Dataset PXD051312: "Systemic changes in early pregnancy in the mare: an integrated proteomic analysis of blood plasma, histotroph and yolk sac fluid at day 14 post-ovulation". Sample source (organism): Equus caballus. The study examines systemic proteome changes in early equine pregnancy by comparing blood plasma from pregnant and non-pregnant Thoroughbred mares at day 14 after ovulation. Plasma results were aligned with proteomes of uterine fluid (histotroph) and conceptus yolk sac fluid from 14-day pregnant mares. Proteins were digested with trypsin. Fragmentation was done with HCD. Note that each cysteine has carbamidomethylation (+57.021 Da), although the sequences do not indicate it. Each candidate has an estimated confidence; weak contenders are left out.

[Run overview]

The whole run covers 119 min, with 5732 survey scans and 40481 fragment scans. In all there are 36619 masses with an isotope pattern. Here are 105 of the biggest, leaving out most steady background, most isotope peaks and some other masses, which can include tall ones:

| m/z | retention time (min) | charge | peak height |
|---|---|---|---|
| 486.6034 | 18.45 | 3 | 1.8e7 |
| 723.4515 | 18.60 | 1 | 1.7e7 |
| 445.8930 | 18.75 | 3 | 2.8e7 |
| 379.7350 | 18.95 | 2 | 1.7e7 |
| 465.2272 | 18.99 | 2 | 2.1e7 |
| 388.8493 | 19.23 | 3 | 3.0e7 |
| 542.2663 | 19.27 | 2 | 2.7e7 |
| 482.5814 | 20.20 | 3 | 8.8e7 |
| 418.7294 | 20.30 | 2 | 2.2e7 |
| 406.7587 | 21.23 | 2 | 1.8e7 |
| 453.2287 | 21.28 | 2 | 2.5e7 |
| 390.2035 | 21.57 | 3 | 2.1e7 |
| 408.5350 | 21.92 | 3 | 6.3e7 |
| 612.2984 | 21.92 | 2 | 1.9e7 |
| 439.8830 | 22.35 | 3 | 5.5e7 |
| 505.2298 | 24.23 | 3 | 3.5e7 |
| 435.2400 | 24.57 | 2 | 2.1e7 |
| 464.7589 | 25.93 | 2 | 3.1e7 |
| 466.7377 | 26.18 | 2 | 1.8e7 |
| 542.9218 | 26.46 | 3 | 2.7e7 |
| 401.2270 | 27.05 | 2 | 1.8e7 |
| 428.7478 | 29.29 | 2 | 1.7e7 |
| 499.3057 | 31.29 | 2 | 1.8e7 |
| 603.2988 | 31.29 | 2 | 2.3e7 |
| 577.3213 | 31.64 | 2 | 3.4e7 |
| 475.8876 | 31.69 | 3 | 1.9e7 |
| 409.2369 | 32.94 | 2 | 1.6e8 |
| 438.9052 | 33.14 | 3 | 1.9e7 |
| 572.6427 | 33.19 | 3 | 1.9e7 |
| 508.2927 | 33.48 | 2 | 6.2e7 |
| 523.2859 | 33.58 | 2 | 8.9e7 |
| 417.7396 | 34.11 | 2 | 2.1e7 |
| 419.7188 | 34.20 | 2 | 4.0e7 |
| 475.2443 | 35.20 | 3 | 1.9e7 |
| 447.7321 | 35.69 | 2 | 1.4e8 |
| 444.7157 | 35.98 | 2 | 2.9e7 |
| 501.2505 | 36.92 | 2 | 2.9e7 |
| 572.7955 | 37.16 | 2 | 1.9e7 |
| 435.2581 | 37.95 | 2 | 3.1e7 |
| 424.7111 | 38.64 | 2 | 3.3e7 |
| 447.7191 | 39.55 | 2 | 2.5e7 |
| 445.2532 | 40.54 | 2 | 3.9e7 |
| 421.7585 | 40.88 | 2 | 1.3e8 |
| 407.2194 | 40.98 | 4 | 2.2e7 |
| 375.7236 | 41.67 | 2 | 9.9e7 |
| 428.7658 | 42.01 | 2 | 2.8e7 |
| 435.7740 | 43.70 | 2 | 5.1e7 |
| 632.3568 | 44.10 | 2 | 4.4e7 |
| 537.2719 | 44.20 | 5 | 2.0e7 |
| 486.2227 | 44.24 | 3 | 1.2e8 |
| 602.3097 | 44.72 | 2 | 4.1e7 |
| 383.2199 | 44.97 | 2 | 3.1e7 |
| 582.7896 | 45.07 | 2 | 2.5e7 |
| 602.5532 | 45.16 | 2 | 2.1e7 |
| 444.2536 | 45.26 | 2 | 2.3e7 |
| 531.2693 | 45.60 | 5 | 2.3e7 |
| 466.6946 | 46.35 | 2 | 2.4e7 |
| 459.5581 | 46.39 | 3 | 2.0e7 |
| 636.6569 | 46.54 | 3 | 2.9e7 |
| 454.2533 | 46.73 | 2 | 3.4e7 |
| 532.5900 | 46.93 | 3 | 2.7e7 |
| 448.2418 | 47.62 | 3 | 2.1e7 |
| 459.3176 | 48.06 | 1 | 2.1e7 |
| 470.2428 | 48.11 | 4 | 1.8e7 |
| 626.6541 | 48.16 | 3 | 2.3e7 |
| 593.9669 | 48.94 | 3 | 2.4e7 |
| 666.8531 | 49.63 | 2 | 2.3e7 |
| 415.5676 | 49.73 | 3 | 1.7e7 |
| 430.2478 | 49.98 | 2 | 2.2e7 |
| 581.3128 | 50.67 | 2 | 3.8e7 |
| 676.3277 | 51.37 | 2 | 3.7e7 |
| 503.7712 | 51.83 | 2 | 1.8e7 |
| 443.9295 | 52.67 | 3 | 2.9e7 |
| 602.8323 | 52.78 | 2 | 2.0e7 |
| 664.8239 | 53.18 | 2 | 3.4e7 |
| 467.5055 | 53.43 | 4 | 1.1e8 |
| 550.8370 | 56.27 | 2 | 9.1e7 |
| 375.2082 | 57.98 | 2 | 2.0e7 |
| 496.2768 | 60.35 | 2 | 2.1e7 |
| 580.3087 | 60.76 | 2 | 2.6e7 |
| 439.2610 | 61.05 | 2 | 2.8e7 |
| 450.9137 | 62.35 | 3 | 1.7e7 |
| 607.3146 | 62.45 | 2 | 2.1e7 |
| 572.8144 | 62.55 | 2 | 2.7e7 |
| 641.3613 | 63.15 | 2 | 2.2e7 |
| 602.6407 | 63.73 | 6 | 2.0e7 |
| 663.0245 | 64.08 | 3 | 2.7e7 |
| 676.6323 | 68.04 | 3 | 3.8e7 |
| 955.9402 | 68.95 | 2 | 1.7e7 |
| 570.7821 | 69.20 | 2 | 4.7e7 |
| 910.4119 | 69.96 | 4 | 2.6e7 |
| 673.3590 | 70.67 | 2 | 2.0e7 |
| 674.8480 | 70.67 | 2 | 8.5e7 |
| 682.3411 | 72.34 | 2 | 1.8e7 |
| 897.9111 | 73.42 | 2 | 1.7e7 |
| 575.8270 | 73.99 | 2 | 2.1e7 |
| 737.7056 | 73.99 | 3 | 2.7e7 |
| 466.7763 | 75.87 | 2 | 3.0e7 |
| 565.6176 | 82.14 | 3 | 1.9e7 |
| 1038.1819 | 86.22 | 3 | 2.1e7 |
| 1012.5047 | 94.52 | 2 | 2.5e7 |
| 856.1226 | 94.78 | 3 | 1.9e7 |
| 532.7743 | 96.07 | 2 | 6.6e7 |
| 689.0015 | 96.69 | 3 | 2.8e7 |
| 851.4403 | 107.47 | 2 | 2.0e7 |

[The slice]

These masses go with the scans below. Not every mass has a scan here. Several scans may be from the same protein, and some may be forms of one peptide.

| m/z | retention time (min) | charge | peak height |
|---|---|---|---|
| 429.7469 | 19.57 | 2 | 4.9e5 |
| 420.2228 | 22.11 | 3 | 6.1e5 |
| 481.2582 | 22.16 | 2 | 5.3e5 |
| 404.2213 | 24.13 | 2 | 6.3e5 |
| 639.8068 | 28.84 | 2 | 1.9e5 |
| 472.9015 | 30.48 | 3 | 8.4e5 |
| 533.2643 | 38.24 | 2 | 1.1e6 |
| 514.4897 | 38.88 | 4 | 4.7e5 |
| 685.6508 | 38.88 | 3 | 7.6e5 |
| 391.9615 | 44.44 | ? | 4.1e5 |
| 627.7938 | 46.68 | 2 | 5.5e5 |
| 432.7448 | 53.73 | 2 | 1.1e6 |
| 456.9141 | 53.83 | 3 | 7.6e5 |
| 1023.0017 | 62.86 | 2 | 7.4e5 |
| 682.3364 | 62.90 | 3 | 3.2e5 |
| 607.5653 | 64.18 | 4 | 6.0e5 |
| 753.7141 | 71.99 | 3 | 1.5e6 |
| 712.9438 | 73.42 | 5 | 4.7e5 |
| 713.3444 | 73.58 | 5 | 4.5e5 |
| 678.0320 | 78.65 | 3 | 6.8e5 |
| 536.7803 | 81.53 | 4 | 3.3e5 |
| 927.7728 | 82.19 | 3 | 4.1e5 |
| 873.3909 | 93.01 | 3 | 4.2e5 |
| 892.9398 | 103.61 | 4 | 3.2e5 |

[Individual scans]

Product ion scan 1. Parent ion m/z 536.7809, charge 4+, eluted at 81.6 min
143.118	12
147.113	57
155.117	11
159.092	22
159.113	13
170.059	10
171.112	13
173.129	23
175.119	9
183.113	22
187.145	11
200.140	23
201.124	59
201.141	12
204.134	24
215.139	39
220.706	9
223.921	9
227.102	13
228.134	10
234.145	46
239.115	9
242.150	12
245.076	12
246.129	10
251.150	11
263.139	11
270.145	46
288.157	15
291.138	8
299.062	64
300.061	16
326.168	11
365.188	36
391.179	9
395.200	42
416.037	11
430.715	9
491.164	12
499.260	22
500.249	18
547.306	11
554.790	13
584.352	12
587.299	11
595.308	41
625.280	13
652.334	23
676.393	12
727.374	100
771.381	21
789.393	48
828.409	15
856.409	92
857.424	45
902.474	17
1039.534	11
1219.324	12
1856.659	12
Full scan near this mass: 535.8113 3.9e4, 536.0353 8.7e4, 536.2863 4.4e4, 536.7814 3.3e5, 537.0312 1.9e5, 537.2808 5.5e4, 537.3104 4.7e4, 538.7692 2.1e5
Marked peaks:
147.113,y1
234.145,y2
365.188,y3
652.334,y6
789.393,y7
395.200,y7++
902.474,y8
228.134,b2
499.260,b4
727.374,b6
856.409,b7
771.381,y7-H2O
200.140,a2
173.129,int SL-CO
183.113,int SL-H2O
201.124,int SL
239.115,int HT
245.076,int DE
251.150,int LH
270.145,int SSL-H2O
288.157,int SSL
500.249,int RDID
What it could be:
#1 NLRDIDEVSSLLHTSVMSK - 0.99
From: T-complex protein 1 subunit theta (CCT8, A0A9L0T8Z9)

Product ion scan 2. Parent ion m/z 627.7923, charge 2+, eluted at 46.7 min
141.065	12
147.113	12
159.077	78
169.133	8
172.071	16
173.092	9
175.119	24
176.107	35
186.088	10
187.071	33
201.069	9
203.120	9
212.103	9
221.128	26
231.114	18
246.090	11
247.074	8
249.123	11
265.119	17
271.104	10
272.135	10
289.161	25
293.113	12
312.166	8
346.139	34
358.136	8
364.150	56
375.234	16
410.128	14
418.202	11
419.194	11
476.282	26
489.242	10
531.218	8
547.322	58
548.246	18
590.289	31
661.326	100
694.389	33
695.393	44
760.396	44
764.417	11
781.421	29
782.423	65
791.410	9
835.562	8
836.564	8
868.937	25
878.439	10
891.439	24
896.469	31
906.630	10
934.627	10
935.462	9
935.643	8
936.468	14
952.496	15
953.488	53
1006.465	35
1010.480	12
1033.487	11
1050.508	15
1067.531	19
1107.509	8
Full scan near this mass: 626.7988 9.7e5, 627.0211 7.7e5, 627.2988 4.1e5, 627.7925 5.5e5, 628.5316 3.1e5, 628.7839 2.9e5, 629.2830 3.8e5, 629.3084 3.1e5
Marked peaks:
175.119,y1
289.161,y2
418.202,y3
489.242,y4
590.289,y5
661.326,y6
760.396,y7
891.439,y8
1006.465,y9
1107.509,y10
249.123,b2
364.150,b3
272.135,y2-NH3
231.114,b2-H2O
346.139,b3-H2O
221.128,a2
What it could be:
#1 FTDMVATAENR - 0.99
From: Chitotriosidase-1 (CHIT1, F7AJP3)

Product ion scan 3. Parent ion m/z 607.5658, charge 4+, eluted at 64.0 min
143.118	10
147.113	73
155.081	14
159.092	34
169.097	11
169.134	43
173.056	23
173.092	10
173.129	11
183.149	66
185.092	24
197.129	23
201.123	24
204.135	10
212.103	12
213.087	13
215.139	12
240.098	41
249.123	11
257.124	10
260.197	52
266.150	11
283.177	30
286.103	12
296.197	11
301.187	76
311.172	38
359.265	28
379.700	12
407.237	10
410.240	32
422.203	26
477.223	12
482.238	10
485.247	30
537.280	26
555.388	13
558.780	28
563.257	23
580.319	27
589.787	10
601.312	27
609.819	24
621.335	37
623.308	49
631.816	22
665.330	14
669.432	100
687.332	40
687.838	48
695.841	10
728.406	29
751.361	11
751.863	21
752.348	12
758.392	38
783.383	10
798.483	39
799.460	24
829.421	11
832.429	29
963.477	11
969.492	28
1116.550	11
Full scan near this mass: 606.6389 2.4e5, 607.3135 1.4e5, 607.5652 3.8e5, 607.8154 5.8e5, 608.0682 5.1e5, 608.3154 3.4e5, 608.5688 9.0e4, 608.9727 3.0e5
Marked peaks:
147.113,y1
260.197,y2
359.265,y3
555.388,y5
669.432,y7
798.483,y8
173.056,b2
563.257,b6
832.429,b9
969.492,b10
485.247,b10++
1116.550,b11
558.780,b11++
623.308,b12++
687.332,b13++
751.361,b14++
212.103,int GGP
296.197,int PVV
311.172,int GGPV
687.838,b13++ isotope
What it could be:
#1 GDGPVHGVIHFEQQQEGGPVVLK - 0.99
From: Superoxide dismutase [Cu-Zn] (SOD1, P00443)

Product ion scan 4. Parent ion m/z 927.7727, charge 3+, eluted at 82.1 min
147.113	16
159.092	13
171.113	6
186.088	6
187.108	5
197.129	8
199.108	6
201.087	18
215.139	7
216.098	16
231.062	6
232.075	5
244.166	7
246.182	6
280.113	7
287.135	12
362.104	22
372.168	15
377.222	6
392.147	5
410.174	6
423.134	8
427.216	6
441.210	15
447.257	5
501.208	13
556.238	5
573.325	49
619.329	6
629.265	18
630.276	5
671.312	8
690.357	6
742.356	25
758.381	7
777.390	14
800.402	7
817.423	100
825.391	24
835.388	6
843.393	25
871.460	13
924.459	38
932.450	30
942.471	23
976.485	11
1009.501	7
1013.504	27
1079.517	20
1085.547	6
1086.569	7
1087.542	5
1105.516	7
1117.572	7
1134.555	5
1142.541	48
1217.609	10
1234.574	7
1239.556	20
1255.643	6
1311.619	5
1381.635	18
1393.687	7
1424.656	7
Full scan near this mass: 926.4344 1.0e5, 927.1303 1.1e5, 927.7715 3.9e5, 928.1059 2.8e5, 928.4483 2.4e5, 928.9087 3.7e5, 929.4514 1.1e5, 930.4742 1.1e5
Marked peaks:
147.113,y1
246.182,y2
377.222,y3
619.329,y5
817.423,y7
932.450,y8
1079.517,y9
1239.556,y10
1424.656,y12
372.168,b3
501.208,b4
629.265,b5
742.356,b6
843.393,b7
942.471,b8
1013.504,b9
1142.541,b10
1255.643,b11
800.402,y7-NH3
825.391,b7-H2O
924.459,b8-H2O
171.113,int VA
186.088,int NA
197.129,int LT-H2O
199.108,int PT
201.087,int AE
215.139,int LT
216.098,int TN
232.075,int AC
287.135,int TNA
423.134,int CFD
441.210,int PTNQ
What it could be:
#1 AYHEQLTVAEITNACFDPTNQMVK as its M+1 isotope - 0.98
From: Uncharacterized protein (F7ANC9)

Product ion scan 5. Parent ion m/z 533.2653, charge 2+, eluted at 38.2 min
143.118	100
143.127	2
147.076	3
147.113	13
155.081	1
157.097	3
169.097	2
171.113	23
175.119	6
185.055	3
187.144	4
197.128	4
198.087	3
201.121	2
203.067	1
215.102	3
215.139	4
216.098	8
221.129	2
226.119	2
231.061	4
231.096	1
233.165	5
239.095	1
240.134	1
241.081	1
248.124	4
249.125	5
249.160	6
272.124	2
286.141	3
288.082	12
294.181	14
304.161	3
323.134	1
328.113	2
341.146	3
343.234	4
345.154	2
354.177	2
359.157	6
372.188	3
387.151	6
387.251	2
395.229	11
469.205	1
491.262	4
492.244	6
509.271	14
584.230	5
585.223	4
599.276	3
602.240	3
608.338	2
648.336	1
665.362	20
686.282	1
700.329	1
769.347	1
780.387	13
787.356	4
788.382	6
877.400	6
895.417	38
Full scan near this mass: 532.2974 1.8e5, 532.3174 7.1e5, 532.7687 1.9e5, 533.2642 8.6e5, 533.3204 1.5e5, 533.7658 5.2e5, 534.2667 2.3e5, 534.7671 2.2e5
Marked peaks:
147.113,y1
294.181,y2
395.229,y3
509.271,y4
608.338,y5
665.362,y6
780.387,y7
895.417,y8
171.113,b2
286.141,b3
491.262,y4-H2O
492.244,y4-NH3
648.336,y6-NH3
877.400,y8-H2O
143.118,a2
157.097,int GV
198.087,int NT-H2O
203.067,int DD-CO
215.102,int VD
216.098,int NT
221.129,int TF-CO
231.061,int DD
249.125,int TF
272.124,int DGV
288.082,int DDG
372.188,int GVNT
387.151,int VDDG
What it could be:
#1 AVDDGVNTFK - 0.99
From: T-complex protein 1 subunit theta (CCT8, A0A9L0T8Z9)

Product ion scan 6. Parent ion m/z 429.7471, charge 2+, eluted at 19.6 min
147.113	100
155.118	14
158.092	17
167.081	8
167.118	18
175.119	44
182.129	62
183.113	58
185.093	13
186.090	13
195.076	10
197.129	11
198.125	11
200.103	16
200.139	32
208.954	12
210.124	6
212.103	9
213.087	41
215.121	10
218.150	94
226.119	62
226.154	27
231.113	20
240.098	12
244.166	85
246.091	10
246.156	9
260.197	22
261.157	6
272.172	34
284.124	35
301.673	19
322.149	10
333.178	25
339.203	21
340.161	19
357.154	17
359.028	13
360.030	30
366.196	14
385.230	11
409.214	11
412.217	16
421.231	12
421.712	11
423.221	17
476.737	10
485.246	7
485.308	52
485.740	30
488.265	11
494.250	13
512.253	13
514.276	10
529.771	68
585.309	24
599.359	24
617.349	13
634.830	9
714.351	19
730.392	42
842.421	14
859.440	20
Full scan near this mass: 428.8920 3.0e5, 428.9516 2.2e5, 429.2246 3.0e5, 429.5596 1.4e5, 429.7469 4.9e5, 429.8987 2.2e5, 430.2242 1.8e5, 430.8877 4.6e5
Marked peaks:
147.113,y1
260.197,y2
485.308,y4
730.392,y6
421.231,precursor-NH3++
What it could be:
#1 KMNPQLK - 0.98
From: Chitotriosidase-1 (CHIT1, F7AJP3)

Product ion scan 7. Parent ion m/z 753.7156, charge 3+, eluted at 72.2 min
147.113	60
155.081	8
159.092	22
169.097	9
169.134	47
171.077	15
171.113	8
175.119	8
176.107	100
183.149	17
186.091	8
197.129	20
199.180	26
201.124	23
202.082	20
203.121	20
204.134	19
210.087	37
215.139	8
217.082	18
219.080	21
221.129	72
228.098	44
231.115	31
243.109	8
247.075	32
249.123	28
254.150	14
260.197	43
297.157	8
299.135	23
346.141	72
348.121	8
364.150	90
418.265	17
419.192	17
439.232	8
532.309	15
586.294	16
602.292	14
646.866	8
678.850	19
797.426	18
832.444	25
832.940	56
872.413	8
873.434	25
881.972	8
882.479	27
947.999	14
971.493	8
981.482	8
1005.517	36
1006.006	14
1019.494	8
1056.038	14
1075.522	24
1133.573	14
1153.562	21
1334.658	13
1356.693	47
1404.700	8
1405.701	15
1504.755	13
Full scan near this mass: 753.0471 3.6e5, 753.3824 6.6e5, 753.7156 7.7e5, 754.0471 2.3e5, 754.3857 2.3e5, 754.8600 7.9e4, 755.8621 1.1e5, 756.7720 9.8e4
Marked peaks:
147.113,y1
260.197,y2
418.265,y4
532.309,y5
832.444,y15++
881.972,y16++
249.123,b2
364.150,b3
201.124,y4-NH3++
231.115,b2-H2O
346.141,b3-H2O
221.129,a2
348.121,int TDM
832.940,y15++ isotope
882.479,y16++ isotope
What it could be:
#1 FTDMVATAENRQTFINSAIK as its M+2 isotope - 0.40
#2 FTDMVATAEN(deam)RQTFINSAIK as its M+1 isotope - 0.30
#3 FTDMVATAENRQ(deam)TFINSAIK as its M+1 isotope - 0.15
Either deamidation, or the instrument picked a heavier isotope.
From: Chitotriosidase-1 (CHIT1, F7AJP3)

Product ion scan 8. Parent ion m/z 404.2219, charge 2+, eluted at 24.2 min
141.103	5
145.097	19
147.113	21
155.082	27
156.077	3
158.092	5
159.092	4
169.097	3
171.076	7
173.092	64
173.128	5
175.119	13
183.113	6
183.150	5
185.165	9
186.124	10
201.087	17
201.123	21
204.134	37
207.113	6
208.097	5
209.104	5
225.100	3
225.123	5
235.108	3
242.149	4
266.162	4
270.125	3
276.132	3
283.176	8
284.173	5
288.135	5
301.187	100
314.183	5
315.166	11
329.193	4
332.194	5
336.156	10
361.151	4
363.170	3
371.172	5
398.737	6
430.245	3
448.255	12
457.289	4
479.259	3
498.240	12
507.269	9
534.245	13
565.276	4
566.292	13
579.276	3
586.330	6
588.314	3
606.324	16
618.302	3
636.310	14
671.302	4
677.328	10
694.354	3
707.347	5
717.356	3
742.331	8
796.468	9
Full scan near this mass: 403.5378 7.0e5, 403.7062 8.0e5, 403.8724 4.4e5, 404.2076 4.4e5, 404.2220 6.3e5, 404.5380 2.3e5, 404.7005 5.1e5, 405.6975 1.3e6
Marked peaks:
147.113,y1
204.134,y2
332.194,y3
479.259,y4
566.292,y5
694.354,y6
242.149,b2
186.124,y2-H2O
314.183,y3-H2O
315.166,y3-NH3
677.328,y6-NH3
225.123,b2-NH3
301.187,a3
What it could be:
#1 LQSFQGK - 0.99
From: NADH-ubiquinone oxidoreductase 75 kDa subunit, mitochondrial (NDUFS1, A0A9L0R454)

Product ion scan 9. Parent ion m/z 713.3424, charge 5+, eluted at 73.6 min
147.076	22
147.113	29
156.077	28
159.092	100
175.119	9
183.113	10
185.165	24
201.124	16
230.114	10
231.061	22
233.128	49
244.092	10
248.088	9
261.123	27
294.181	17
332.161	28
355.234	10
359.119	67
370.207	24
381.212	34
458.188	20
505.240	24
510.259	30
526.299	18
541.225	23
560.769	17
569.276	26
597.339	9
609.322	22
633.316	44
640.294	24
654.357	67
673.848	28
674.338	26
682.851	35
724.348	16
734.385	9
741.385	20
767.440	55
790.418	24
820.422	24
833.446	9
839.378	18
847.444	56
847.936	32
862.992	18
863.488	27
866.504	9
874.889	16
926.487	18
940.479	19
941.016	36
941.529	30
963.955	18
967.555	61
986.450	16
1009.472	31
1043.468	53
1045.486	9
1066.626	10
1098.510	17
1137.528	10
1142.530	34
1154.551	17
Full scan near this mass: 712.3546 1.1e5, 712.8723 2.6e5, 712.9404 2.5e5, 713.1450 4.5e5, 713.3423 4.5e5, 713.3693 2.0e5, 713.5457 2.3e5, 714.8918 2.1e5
Marked peaks:
147.113,y1
294.181,y2
381.212,y3
510.259,y4
609.322,y5
724.348,y6
839.378,y7
986.450,y8
1043.468,y9
1142.530,y10
1098.510,y19++
230.114,b3
1009.472,b9
505.240,b9++
1137.528,b10
569.276,b10++
633.316,b11++
682.851,b12++
874.889,y15-NH3++
673.848,b12-H2O++
674.338,b12-NH3++
332.161,int PYA
159.092,Imm-W
What it could be:
#1 GATEHRIEDQKVPYAVQGDHWVGFDDVESFK as its M+3 isotope - 0.85
#2 GATEHRIEDQKVPYAVQ(deam)GDHWVGFDDVESFK as its M+2 isotope - 0.15
Either deamidation, or the instrument picked a heavier isotope.
From: Chitotriosidase-1 (CHIT1, F7AJP3)

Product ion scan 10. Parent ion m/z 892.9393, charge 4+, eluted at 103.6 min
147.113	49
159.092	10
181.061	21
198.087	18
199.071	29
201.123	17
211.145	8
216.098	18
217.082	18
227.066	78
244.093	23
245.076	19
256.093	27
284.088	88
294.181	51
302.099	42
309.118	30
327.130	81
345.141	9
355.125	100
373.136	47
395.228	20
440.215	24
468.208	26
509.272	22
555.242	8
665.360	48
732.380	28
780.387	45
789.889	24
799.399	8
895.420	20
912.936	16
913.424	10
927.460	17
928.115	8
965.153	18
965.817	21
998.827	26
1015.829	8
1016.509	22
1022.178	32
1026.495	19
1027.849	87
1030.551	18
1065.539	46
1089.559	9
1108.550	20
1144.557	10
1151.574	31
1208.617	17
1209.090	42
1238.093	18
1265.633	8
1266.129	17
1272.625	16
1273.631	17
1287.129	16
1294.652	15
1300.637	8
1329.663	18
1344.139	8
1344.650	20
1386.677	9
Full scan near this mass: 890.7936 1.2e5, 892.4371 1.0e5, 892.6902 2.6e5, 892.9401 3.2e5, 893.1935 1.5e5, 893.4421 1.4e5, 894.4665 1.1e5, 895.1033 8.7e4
Marked peaks:
147.113,y1
294.181,y2
395.228,y3
509.272,y4
665.360,y6
780.387,y7
895.420,y8
1065.539,y10
732.380,y13++
789.889,y14++
912.936,y16++
1026.495,y18++
927.460,y25+++
965.153,y26+++
998.827,y27+++
1027.849,y28+++
245.076,b2
302.099,b3
373.136,b4
1287.129,b24++
227.066,b2-H2O
284.088,b3-H2O
355.125,b4-H2O
468.208,b5-H2O
555.242,b6-H2O
217.082,a2
345.141,a4
198.087,int NT-H2O
201.123,int IS
216.098,int NT
244.093,int DGA
What it could be:
#1 EDGAISTIVLRGSTDNLMDDIERAVDDGVNTFK as its M+2 isotope - 0.99
From: T-complex protein 1 subunit theta (CCT8, A0A9L0T8Z9)

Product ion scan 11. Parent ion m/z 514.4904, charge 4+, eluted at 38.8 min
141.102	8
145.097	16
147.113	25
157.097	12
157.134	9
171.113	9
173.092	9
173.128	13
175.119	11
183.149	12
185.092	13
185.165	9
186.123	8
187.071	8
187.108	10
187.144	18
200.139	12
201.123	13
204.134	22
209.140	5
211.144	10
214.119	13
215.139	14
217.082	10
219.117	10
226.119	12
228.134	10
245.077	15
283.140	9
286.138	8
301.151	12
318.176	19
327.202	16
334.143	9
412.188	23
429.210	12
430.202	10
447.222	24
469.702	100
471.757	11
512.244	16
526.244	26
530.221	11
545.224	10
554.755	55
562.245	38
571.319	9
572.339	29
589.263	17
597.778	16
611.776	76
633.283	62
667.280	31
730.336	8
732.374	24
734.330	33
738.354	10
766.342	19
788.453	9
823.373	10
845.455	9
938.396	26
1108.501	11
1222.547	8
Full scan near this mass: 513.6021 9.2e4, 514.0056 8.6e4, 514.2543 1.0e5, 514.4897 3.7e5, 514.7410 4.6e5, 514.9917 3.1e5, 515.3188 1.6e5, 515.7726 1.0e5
Marked peaks:
147.113,y1
204.134,y2
318.176,y3
447.222,y4
562.245,y5
633.283,y6
734.330,y7
245.077,b2
530.221,b4
667.280,b5
334.143,b5++
766.342,b6
823.373,b7
412.188,b7++
938.396,b8
469.702,b8++
526.244,b9++
1108.501,b10
554.755,b10++
1222.547,b11
611.776,b11++
186.123,y2-H2O
187.108,y2-NH3
301.151,y3-NH3
429.210,y4-H2O
545.224,y5-NH3
738.354,b14-H2O++
217.082,a2
145.097,int TA-CO
157.097,int VG
171.113,int LG
173.092,int TA
173.128,int VT-CO
187.071,int AD
201.123,int VT
214.119,int NV
286.138,int GDL
What it could be:
#1 DEERHVGDLGNVTADENGK - 0.99
From: Superoxide dismutase [Cu-Zn] (SOD1, P00443)

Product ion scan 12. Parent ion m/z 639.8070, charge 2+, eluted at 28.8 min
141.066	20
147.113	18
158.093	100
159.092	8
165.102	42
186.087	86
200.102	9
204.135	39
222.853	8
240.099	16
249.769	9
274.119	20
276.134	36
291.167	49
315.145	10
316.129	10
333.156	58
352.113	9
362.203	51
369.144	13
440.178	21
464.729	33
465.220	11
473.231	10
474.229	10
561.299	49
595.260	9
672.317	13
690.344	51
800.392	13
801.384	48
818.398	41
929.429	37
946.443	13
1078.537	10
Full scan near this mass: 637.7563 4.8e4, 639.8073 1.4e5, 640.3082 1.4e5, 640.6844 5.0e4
Marked peaks:
147.113,y1
204.135,y2
291.167,y3
362.203,y4
561.299,y6
690.344,y7
818.398,y8
186.087,b2
333.156,b3
473.231,y5-NH3
800.392,y8-H2O
929.429,y9-NH3
464.729,y9-H2O++
465.220,y9-NH3++
315.145,b3-H2O
316.129,b3-NH3
158.093,a2
200.102,int AQ
276.134,int FQ
What it could be:
#1 NAFQQEAQASGK - 0.99
From: Chitotriosidase-1 (CHIT1, F7AJP3)

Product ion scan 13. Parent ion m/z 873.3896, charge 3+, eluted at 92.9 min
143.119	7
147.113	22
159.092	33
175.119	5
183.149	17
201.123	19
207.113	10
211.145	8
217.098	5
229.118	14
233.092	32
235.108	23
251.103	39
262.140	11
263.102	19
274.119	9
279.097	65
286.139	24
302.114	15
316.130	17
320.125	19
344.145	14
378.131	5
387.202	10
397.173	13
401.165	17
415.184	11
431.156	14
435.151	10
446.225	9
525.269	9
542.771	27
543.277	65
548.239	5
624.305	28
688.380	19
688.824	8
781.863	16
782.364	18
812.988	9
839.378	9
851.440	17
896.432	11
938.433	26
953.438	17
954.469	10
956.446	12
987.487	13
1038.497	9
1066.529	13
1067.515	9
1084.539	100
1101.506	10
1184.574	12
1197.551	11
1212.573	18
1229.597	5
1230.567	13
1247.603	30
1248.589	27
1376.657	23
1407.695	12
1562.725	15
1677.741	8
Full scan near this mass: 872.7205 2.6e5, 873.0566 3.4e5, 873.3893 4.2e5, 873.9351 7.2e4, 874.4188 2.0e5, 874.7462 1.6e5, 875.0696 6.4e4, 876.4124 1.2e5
Marked peaks:
147.113,y1
262.140,y2
446.225,y4
543.277,y5
987.487,y10
1084.539,y11
542.771,y11++
1247.603,y12
624.305,y12++
1376.657,y13
688.824,y13++
1562.725,y14
781.863,y14++
1677.741,y15
839.378,y15++
953.438,y17++
1038.497,y19++
279.097,b2
525.269,y5-H2O
1066.529,y11-H2O
1067.515,y11-NH3
1229.597,y12-H2O
1230.567,y12-NH3
251.103,a2
201.123,int LD-CO
229.118,int LD
235.108,int DF-CO
263.102,int DF
274.119,int DW-CO
286.139,int DGL
302.114,int DW
316.130,int WE
320.125,int FDG
344.145,int DLD
378.131,int DFD
397.173,int PPSD
401.165,int DGLD
431.156,int DWE
435.151,int DFDG
159.092,Imm-W
782.364,y14++ isotope
What it could be:
#1 YDFDGLDLDWEYPGSRGSPPSDK as its M+2 isotope - 0.99
From: Chitotriosidase-1 (CHIT1, F7AJP3)

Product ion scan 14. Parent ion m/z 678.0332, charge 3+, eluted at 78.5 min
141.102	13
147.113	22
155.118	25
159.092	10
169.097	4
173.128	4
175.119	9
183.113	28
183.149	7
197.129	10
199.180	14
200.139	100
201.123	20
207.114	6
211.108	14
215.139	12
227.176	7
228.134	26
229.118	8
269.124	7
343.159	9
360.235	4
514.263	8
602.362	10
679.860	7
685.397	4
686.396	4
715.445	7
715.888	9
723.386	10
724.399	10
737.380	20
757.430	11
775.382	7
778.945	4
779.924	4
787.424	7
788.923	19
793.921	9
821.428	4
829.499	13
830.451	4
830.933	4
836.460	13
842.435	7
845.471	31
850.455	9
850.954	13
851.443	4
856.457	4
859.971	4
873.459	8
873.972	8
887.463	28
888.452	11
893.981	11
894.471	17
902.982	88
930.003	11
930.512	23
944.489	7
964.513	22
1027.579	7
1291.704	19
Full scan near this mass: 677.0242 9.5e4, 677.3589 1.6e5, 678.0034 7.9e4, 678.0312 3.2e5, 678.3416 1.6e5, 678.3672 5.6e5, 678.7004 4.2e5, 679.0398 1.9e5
Marked peaks:
602.362,y5
715.445,y6
829.499,y7
1291.704,y11
724.399,y12++
788.923,y13++
845.471,y14++
902.982,y15++
228.134,b2
343.159,b3
850.954,b14++
201.123,y2-H2O
715.888,y12-NH3++
779.924,y13-H2O++
836.460,y14-H2O++
893.981,y15-H2O++
894.471,y15-NH3++
211.108,b2-NH3
723.386,b6-H2O
821.428,b7-NH3
842.435,b14-NH3++
200.139,a2
199.180,int LI-CO
227.176,int LI
229.118,int LD
514.263,int DIER
What it could be:
#1 NLDIERPTYTNLNRLIS - 0.99
From: Uncharacterized protein (F7ANC9)

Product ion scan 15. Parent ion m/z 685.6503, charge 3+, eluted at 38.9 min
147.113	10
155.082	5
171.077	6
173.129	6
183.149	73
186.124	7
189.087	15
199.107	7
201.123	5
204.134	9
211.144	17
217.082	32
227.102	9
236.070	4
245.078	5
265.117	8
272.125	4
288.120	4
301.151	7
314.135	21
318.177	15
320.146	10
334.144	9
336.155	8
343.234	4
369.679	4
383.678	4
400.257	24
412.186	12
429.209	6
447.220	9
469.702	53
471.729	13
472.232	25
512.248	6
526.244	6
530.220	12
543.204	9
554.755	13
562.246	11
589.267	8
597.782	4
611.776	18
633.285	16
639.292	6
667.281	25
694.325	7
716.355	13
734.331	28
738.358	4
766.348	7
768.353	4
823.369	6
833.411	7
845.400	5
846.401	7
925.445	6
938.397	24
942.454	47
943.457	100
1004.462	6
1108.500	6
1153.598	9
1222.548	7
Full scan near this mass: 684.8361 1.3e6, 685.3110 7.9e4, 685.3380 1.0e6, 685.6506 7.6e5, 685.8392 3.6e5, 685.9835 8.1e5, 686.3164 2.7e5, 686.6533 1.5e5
Same neutral mass as scan 11, at another charge and at about the same time. Recurring here: scan 11's b11++, y1, y2, y3, y4, y5, y6 and y7.
Marked peaks:
147.113,y1
204.134,y2
318.177,y3
447.220,y4
562.246,y5
633.285,y6
734.331,y7
1004.462,y10
245.078,b2
530.220,b4
667.281,b5
334.144,b5++
766.348,b6
383.678,b6++
823.369,b7
412.186,b7++
938.397,b8
469.702,b8++
526.244,b9++
1108.500,b10
554.755,b10++
1222.548,b11
611.776,b11++
186.124,y2-H2O
301.151,y3-NH3
429.209,y4-H2O
217.082,a2
738.358,a6
173.129,int VT-CO
201.123,int VT
272.125,int VGD
288.120,int TAD
What it could be:
#1 DEERHVGDLGNVTADENGK - 0.99
From: Superoxide dismutase [Cu-Zn] (SOD1, P00443)
Probably mixed in: SEPIPESNDGPVK (2+), giving b3 314.135, y3 343.234, y4 400.257, y7 716.355, y8 845.400, y9 942.454

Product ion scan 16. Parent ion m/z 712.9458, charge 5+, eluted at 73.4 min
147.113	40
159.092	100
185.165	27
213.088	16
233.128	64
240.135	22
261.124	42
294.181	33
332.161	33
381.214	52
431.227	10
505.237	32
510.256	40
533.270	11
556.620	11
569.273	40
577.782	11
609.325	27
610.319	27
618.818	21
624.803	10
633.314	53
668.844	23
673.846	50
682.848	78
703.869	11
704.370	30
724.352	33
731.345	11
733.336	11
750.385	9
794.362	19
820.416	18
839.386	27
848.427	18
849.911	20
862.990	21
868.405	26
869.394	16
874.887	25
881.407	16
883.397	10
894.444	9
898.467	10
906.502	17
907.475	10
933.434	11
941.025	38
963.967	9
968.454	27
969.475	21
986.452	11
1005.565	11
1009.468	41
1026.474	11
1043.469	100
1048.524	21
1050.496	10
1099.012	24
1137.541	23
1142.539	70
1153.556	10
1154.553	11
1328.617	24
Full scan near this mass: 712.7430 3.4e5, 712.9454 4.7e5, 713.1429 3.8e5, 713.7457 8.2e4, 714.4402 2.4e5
Marked peaks:
147.113,y1
294.181,y2
381.214,y3
510.256,y4
609.325,y5
724.352,y6
839.386,y7
986.452,y8
1043.469,y9
1142.539,y10
1328.617,y11
733.336,y12++
883.397,y15++
968.454,y17++
894.444,b8
1009.468,b9
505.237,b9++
1137.541,b10
569.273,b10++
633.314,b11++
682.848,b12++
848.427,b15++
874.887,y15-NH3++
624.803,b11-NH3++
673.846,b12-H2O++
233.128,int PY-CO
261.124,int PY
332.161,int PYA
431.227,int VPYA
159.092,Imm-W
What it could be:
#1 GATEHRIEDQKVPYAVQGDHWVGFDDVESFK as its M+1 isotope - 0.99
From: Chitotriosidase-1 (CHIT1, F7AJP3)

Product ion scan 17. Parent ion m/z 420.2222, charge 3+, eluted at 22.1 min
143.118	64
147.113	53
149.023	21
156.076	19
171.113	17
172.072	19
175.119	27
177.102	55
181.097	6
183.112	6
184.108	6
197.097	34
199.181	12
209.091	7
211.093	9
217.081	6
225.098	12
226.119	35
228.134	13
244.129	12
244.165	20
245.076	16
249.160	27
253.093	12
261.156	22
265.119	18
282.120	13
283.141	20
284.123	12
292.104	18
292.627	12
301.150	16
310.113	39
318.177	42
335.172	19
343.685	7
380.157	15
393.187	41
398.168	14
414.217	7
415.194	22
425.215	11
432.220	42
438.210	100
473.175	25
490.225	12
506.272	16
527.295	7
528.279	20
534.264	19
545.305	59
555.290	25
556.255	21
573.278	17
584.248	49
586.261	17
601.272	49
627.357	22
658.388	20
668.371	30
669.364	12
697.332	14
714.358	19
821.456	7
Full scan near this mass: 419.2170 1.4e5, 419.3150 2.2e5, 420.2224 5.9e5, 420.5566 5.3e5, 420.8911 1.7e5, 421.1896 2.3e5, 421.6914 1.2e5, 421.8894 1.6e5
Marked peaks:
147.113,y1
261.156,y2
318.177,y3
432.220,y4
545.305,y5
658.388,y6
821.456,y7
301.150,b3
438.210,b4
601.272,b5
714.358,b6
244.129,y2-NH3
415.194,y4-NH3
528.279,y5-NH3
283.141,b3-H2O
284.123,b3-NH3
211.093,b4-NH3++
584.248,b5-NH3
292.627,b5-NH3++
697.332,b6-NH3
573.278,a5
172.072,int NG
225.098,int DH-CO
228.134,int LN
253.093,int DH
310.113,int GDH
473.175,int GDHY
527.295,int HYIL
What it could be:
#1 KGDHYILNGNK - 0.99
From: Isovaleryl-CoA dehydrogenase, mitochondrial (IVD, A0A5F5PP93)

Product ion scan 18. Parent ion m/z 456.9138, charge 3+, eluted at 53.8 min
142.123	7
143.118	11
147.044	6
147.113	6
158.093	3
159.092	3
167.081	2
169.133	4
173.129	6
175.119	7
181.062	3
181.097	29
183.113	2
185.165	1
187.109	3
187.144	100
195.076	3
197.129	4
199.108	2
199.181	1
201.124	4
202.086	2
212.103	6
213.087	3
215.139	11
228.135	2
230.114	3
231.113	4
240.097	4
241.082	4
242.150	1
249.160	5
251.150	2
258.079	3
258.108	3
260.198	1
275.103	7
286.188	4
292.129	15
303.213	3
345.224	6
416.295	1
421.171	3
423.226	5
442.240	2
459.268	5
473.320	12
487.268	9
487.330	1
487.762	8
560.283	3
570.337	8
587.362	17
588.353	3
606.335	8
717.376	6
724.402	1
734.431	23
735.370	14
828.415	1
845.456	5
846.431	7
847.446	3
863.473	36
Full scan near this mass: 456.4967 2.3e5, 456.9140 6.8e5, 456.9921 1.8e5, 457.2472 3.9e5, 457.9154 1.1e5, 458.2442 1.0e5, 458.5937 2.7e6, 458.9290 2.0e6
Marked peaks:
147.113,y1
303.213,y2
416.295,y3
473.320,y4
587.362,y5
734.431,y6
863.473,y7
215.139,b2
286.188,y2-NH3
570.337,y5-NH3
845.456,y7-H2O
487.268,y8-H2O++
197.129,b2-H2O
187.144,a2
230.114,int QE-CO
240.097,int QE-H2O
258.108,int QE
292.129,int YQ
421.171,int YQE
What it could be:
#1 TLYQEFNGLRK - 0.99
From: Chitotriosidase-1 (CHIT1, F7AJP3)

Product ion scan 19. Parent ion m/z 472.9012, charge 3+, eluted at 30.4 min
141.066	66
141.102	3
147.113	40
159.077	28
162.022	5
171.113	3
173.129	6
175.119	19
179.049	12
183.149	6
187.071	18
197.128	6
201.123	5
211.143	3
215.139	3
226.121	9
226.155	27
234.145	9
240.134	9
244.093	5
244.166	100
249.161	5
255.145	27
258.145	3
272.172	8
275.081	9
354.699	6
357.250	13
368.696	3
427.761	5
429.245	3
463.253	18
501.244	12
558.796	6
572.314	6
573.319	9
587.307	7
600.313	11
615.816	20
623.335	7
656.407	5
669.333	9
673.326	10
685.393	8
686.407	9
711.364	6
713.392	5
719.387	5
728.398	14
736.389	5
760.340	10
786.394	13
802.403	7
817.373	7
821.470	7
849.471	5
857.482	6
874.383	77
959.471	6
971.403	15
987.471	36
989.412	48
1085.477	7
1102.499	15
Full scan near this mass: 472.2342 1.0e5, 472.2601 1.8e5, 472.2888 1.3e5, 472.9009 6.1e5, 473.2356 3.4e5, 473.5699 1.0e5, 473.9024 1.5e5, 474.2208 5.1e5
Marked peaks:
147.113,y1
244.166,y2
357.250,y3
857.482,y7
429.245,y7++
558.796,y9++
587.307,y10++
615.816,y11++
673.326,y12++
187.071,b2
244.093,b3
226.155,y2-H2O
159.077,a2
275.081,int GGC
501.244,int TRQD
What it could be:
#1 ADGGCVTRQDLPK - 0.99
From: NADH-ubiquinone oxidoreductase 75 kDa subunit, mitochondrial (NDUFS1, A0A9L0R454)

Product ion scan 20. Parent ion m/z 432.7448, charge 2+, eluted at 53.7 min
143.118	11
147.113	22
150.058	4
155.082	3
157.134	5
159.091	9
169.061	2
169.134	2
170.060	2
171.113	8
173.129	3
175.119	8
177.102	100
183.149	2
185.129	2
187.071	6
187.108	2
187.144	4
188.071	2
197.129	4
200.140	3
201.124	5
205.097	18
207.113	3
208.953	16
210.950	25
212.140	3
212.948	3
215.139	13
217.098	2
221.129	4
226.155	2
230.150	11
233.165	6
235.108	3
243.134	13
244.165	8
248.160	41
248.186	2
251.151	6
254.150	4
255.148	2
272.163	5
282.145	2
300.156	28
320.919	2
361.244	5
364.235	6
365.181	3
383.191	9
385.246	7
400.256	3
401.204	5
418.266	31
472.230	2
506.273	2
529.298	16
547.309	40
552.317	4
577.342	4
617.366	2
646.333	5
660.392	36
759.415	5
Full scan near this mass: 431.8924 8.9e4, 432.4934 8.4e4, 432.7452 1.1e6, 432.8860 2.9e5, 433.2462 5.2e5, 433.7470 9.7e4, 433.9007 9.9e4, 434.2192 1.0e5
Marked peaks:
147.113,y1
248.160,y2
361.244,y3
418.266,y4
547.309,y5
660.392,y6
205.097,b2
230.150,y2-H2O
400.256,y4-H2O
201.124,y4-NH3++
529.298,y5-H2O
177.102,a2
143.118,int GL-CO
169.061,int EG-H2O
171.113,int GL
187.071,int EG
187.144,int LT-CO
197.129,int LT-H2O
215.139,int LT
243.134,int IE
282.145,int IEG-H2O
300.156,int IEG
401.204,int EGLT
What it could be:
#1 GFIEGLTK - 0.99
From: Superoxide dismutase [Cu-Zn] (SOD1, P00443)

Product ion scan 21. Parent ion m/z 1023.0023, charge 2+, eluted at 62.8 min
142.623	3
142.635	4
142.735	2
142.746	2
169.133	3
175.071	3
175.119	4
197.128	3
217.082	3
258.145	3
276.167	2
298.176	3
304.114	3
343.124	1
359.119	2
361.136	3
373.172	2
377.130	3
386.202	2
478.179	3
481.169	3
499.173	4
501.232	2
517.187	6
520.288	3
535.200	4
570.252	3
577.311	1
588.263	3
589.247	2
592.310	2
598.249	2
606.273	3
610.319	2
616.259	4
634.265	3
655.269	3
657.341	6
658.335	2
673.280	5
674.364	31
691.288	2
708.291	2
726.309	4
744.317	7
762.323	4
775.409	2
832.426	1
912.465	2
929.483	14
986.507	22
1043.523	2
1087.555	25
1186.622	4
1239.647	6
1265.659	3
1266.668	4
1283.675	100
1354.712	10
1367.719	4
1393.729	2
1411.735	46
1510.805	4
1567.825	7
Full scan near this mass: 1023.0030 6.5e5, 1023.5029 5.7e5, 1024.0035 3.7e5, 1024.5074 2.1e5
Marked peaks:
175.119,y1
276.167,y2
520.288,y4
577.311,y5
674.364,y6
775.409,y7
832.426,y8
929.483,y9
986.507,y10
1087.555,y11
1186.622,y12
1283.675,y13
1354.712,y14
1411.735,y15
1510.805,y16
1567.825,y17
175.071,b2
377.130,b4
478.179,b5
535.200,b6
634.265,b7
691.288,b8
762.323,b9
657.341,y6-NH3
912.465,y9-NH3
1265.659,y13-H2O
1393.729,y15-H2O
359.119,b4-H2O
517.187,b6-H2O
616.259,b7-H2O
673.280,b8-H2O
744.317,b9-H2O
606.273,a7
169.133,int PV-CO
197.128,int PV
217.082,int DT
258.145,int TGV
298.176,int PVT
304.114,int SDT
361.136,int SDTG
373.172,int DTGV
1266.668,y13-H2O isotope
What it could be:
#1 SSSDTGVGAPVTGPGTPGPFTR - 0.99
From: Chitotriosidase-1 (CHIT1, F7AJP3)

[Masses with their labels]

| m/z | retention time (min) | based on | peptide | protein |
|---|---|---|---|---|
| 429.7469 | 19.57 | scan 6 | KMNPQLK | CHIT1 |
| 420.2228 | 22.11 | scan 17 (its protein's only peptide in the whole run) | KGDHYILNGNK | IVD (rests on one peptide) |
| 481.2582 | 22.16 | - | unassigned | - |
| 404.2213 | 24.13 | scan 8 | LQSFQGK | NDUFS1 |
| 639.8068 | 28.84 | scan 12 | NAFQQEAQASGK | CHIT1 |
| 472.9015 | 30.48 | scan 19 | ADGGCVTRQDLPK | NDUFS1 |
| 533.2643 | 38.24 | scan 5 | AVDDGVNTFK | CCT8 |
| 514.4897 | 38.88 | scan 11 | DEERHVGDLGNVTADENGK | SOD1 |
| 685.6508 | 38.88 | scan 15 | DEERHVGDLGNVTADENGK | SOD1 |
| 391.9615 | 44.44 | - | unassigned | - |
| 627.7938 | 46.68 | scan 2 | FTDMVATAENR | CHIT1 |
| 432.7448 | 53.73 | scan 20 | GFIEGLTK | SOD1 |
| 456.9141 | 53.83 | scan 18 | TLYQEFNGLRK | CHIT1 |
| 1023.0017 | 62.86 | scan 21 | SSSDTGVGAPVTGPGTPGPFTR | CHIT1 |
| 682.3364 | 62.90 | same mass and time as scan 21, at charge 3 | SSSDTGVGAPVTGPGTPGPFTR | CHIT1 |
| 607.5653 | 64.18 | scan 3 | GDGPVHGVIHFEQQQEGGPVVLK | SOD1 |
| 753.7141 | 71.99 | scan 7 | FTDMVATAENRQTFINSAIK as its M+2 isotope (uncertain) | CHIT1 |
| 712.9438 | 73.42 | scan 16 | GATEHRIEDQKVPYAVQGDHWVGFDDVESFK as its M+1 isotope | CHIT1 |
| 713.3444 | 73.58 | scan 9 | GATEHRIEDQKVPYAVQGDHWVGFDDVESFK as its M+3 isotope | CHIT1 |
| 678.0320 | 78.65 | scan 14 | NLDIERPTYTNLNRLIS | Uncharacterized protein (F7ANC9) |
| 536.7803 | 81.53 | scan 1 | NLRDIDEVSSLLHTSVMSK | CCT8 |
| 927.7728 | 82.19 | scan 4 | AYHEQLTVAEITNACFDPTNQMVK as its M+1 isotope | Uncharacterized protein (F7ANC9) |
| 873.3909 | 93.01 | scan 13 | YDFDGLDLDWEYPGSRGSPPSDK as its M+2 isotope | CHIT1 |
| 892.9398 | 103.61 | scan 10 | EDGAISTIVLRGSTDNLMDDIERAVDDGVNTFK as its M+2 isotope | CCT8 |

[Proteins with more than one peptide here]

- Scans 1, 5 and 10: 3 peptides of T-complex protein 1 subunit theta (CCT8, A0A9L0T8Z9). These scans cover residues 153-171 and 368-400 of its 627 residues.
- Scans 2, 6, 7, 9, 12, 13, 16, 18 and 21: 8 peptides of Chitotriosidase-1 (CHIT1, F7AJP3). These scans cover residues 75-91, 106-125, 130-152, 164-175, 275-296 and 311-341 of its 466 residues.
- Scans 3, 11, 15 and 20: 3 peptides of Superoxide dismutase [Cu-Zn] (SOD1, P00443). These scans cover residues 11-41 and 77-95 of its 154 residues.
- Scans 4 and 14: 2 peptides of Uncharacterized protein (F7ANC9). These scans cover residues 404-420 and 469-492 of its 637 residues.
- Scans 8 and 19: 2 peptides of NADH-ubiquinone oxidoreductase 75 kDa subunit, mitochondrial (NDUFS1, A0A9L0R454). These scans cover residues 418-424 and 638-650 of its 815 residues.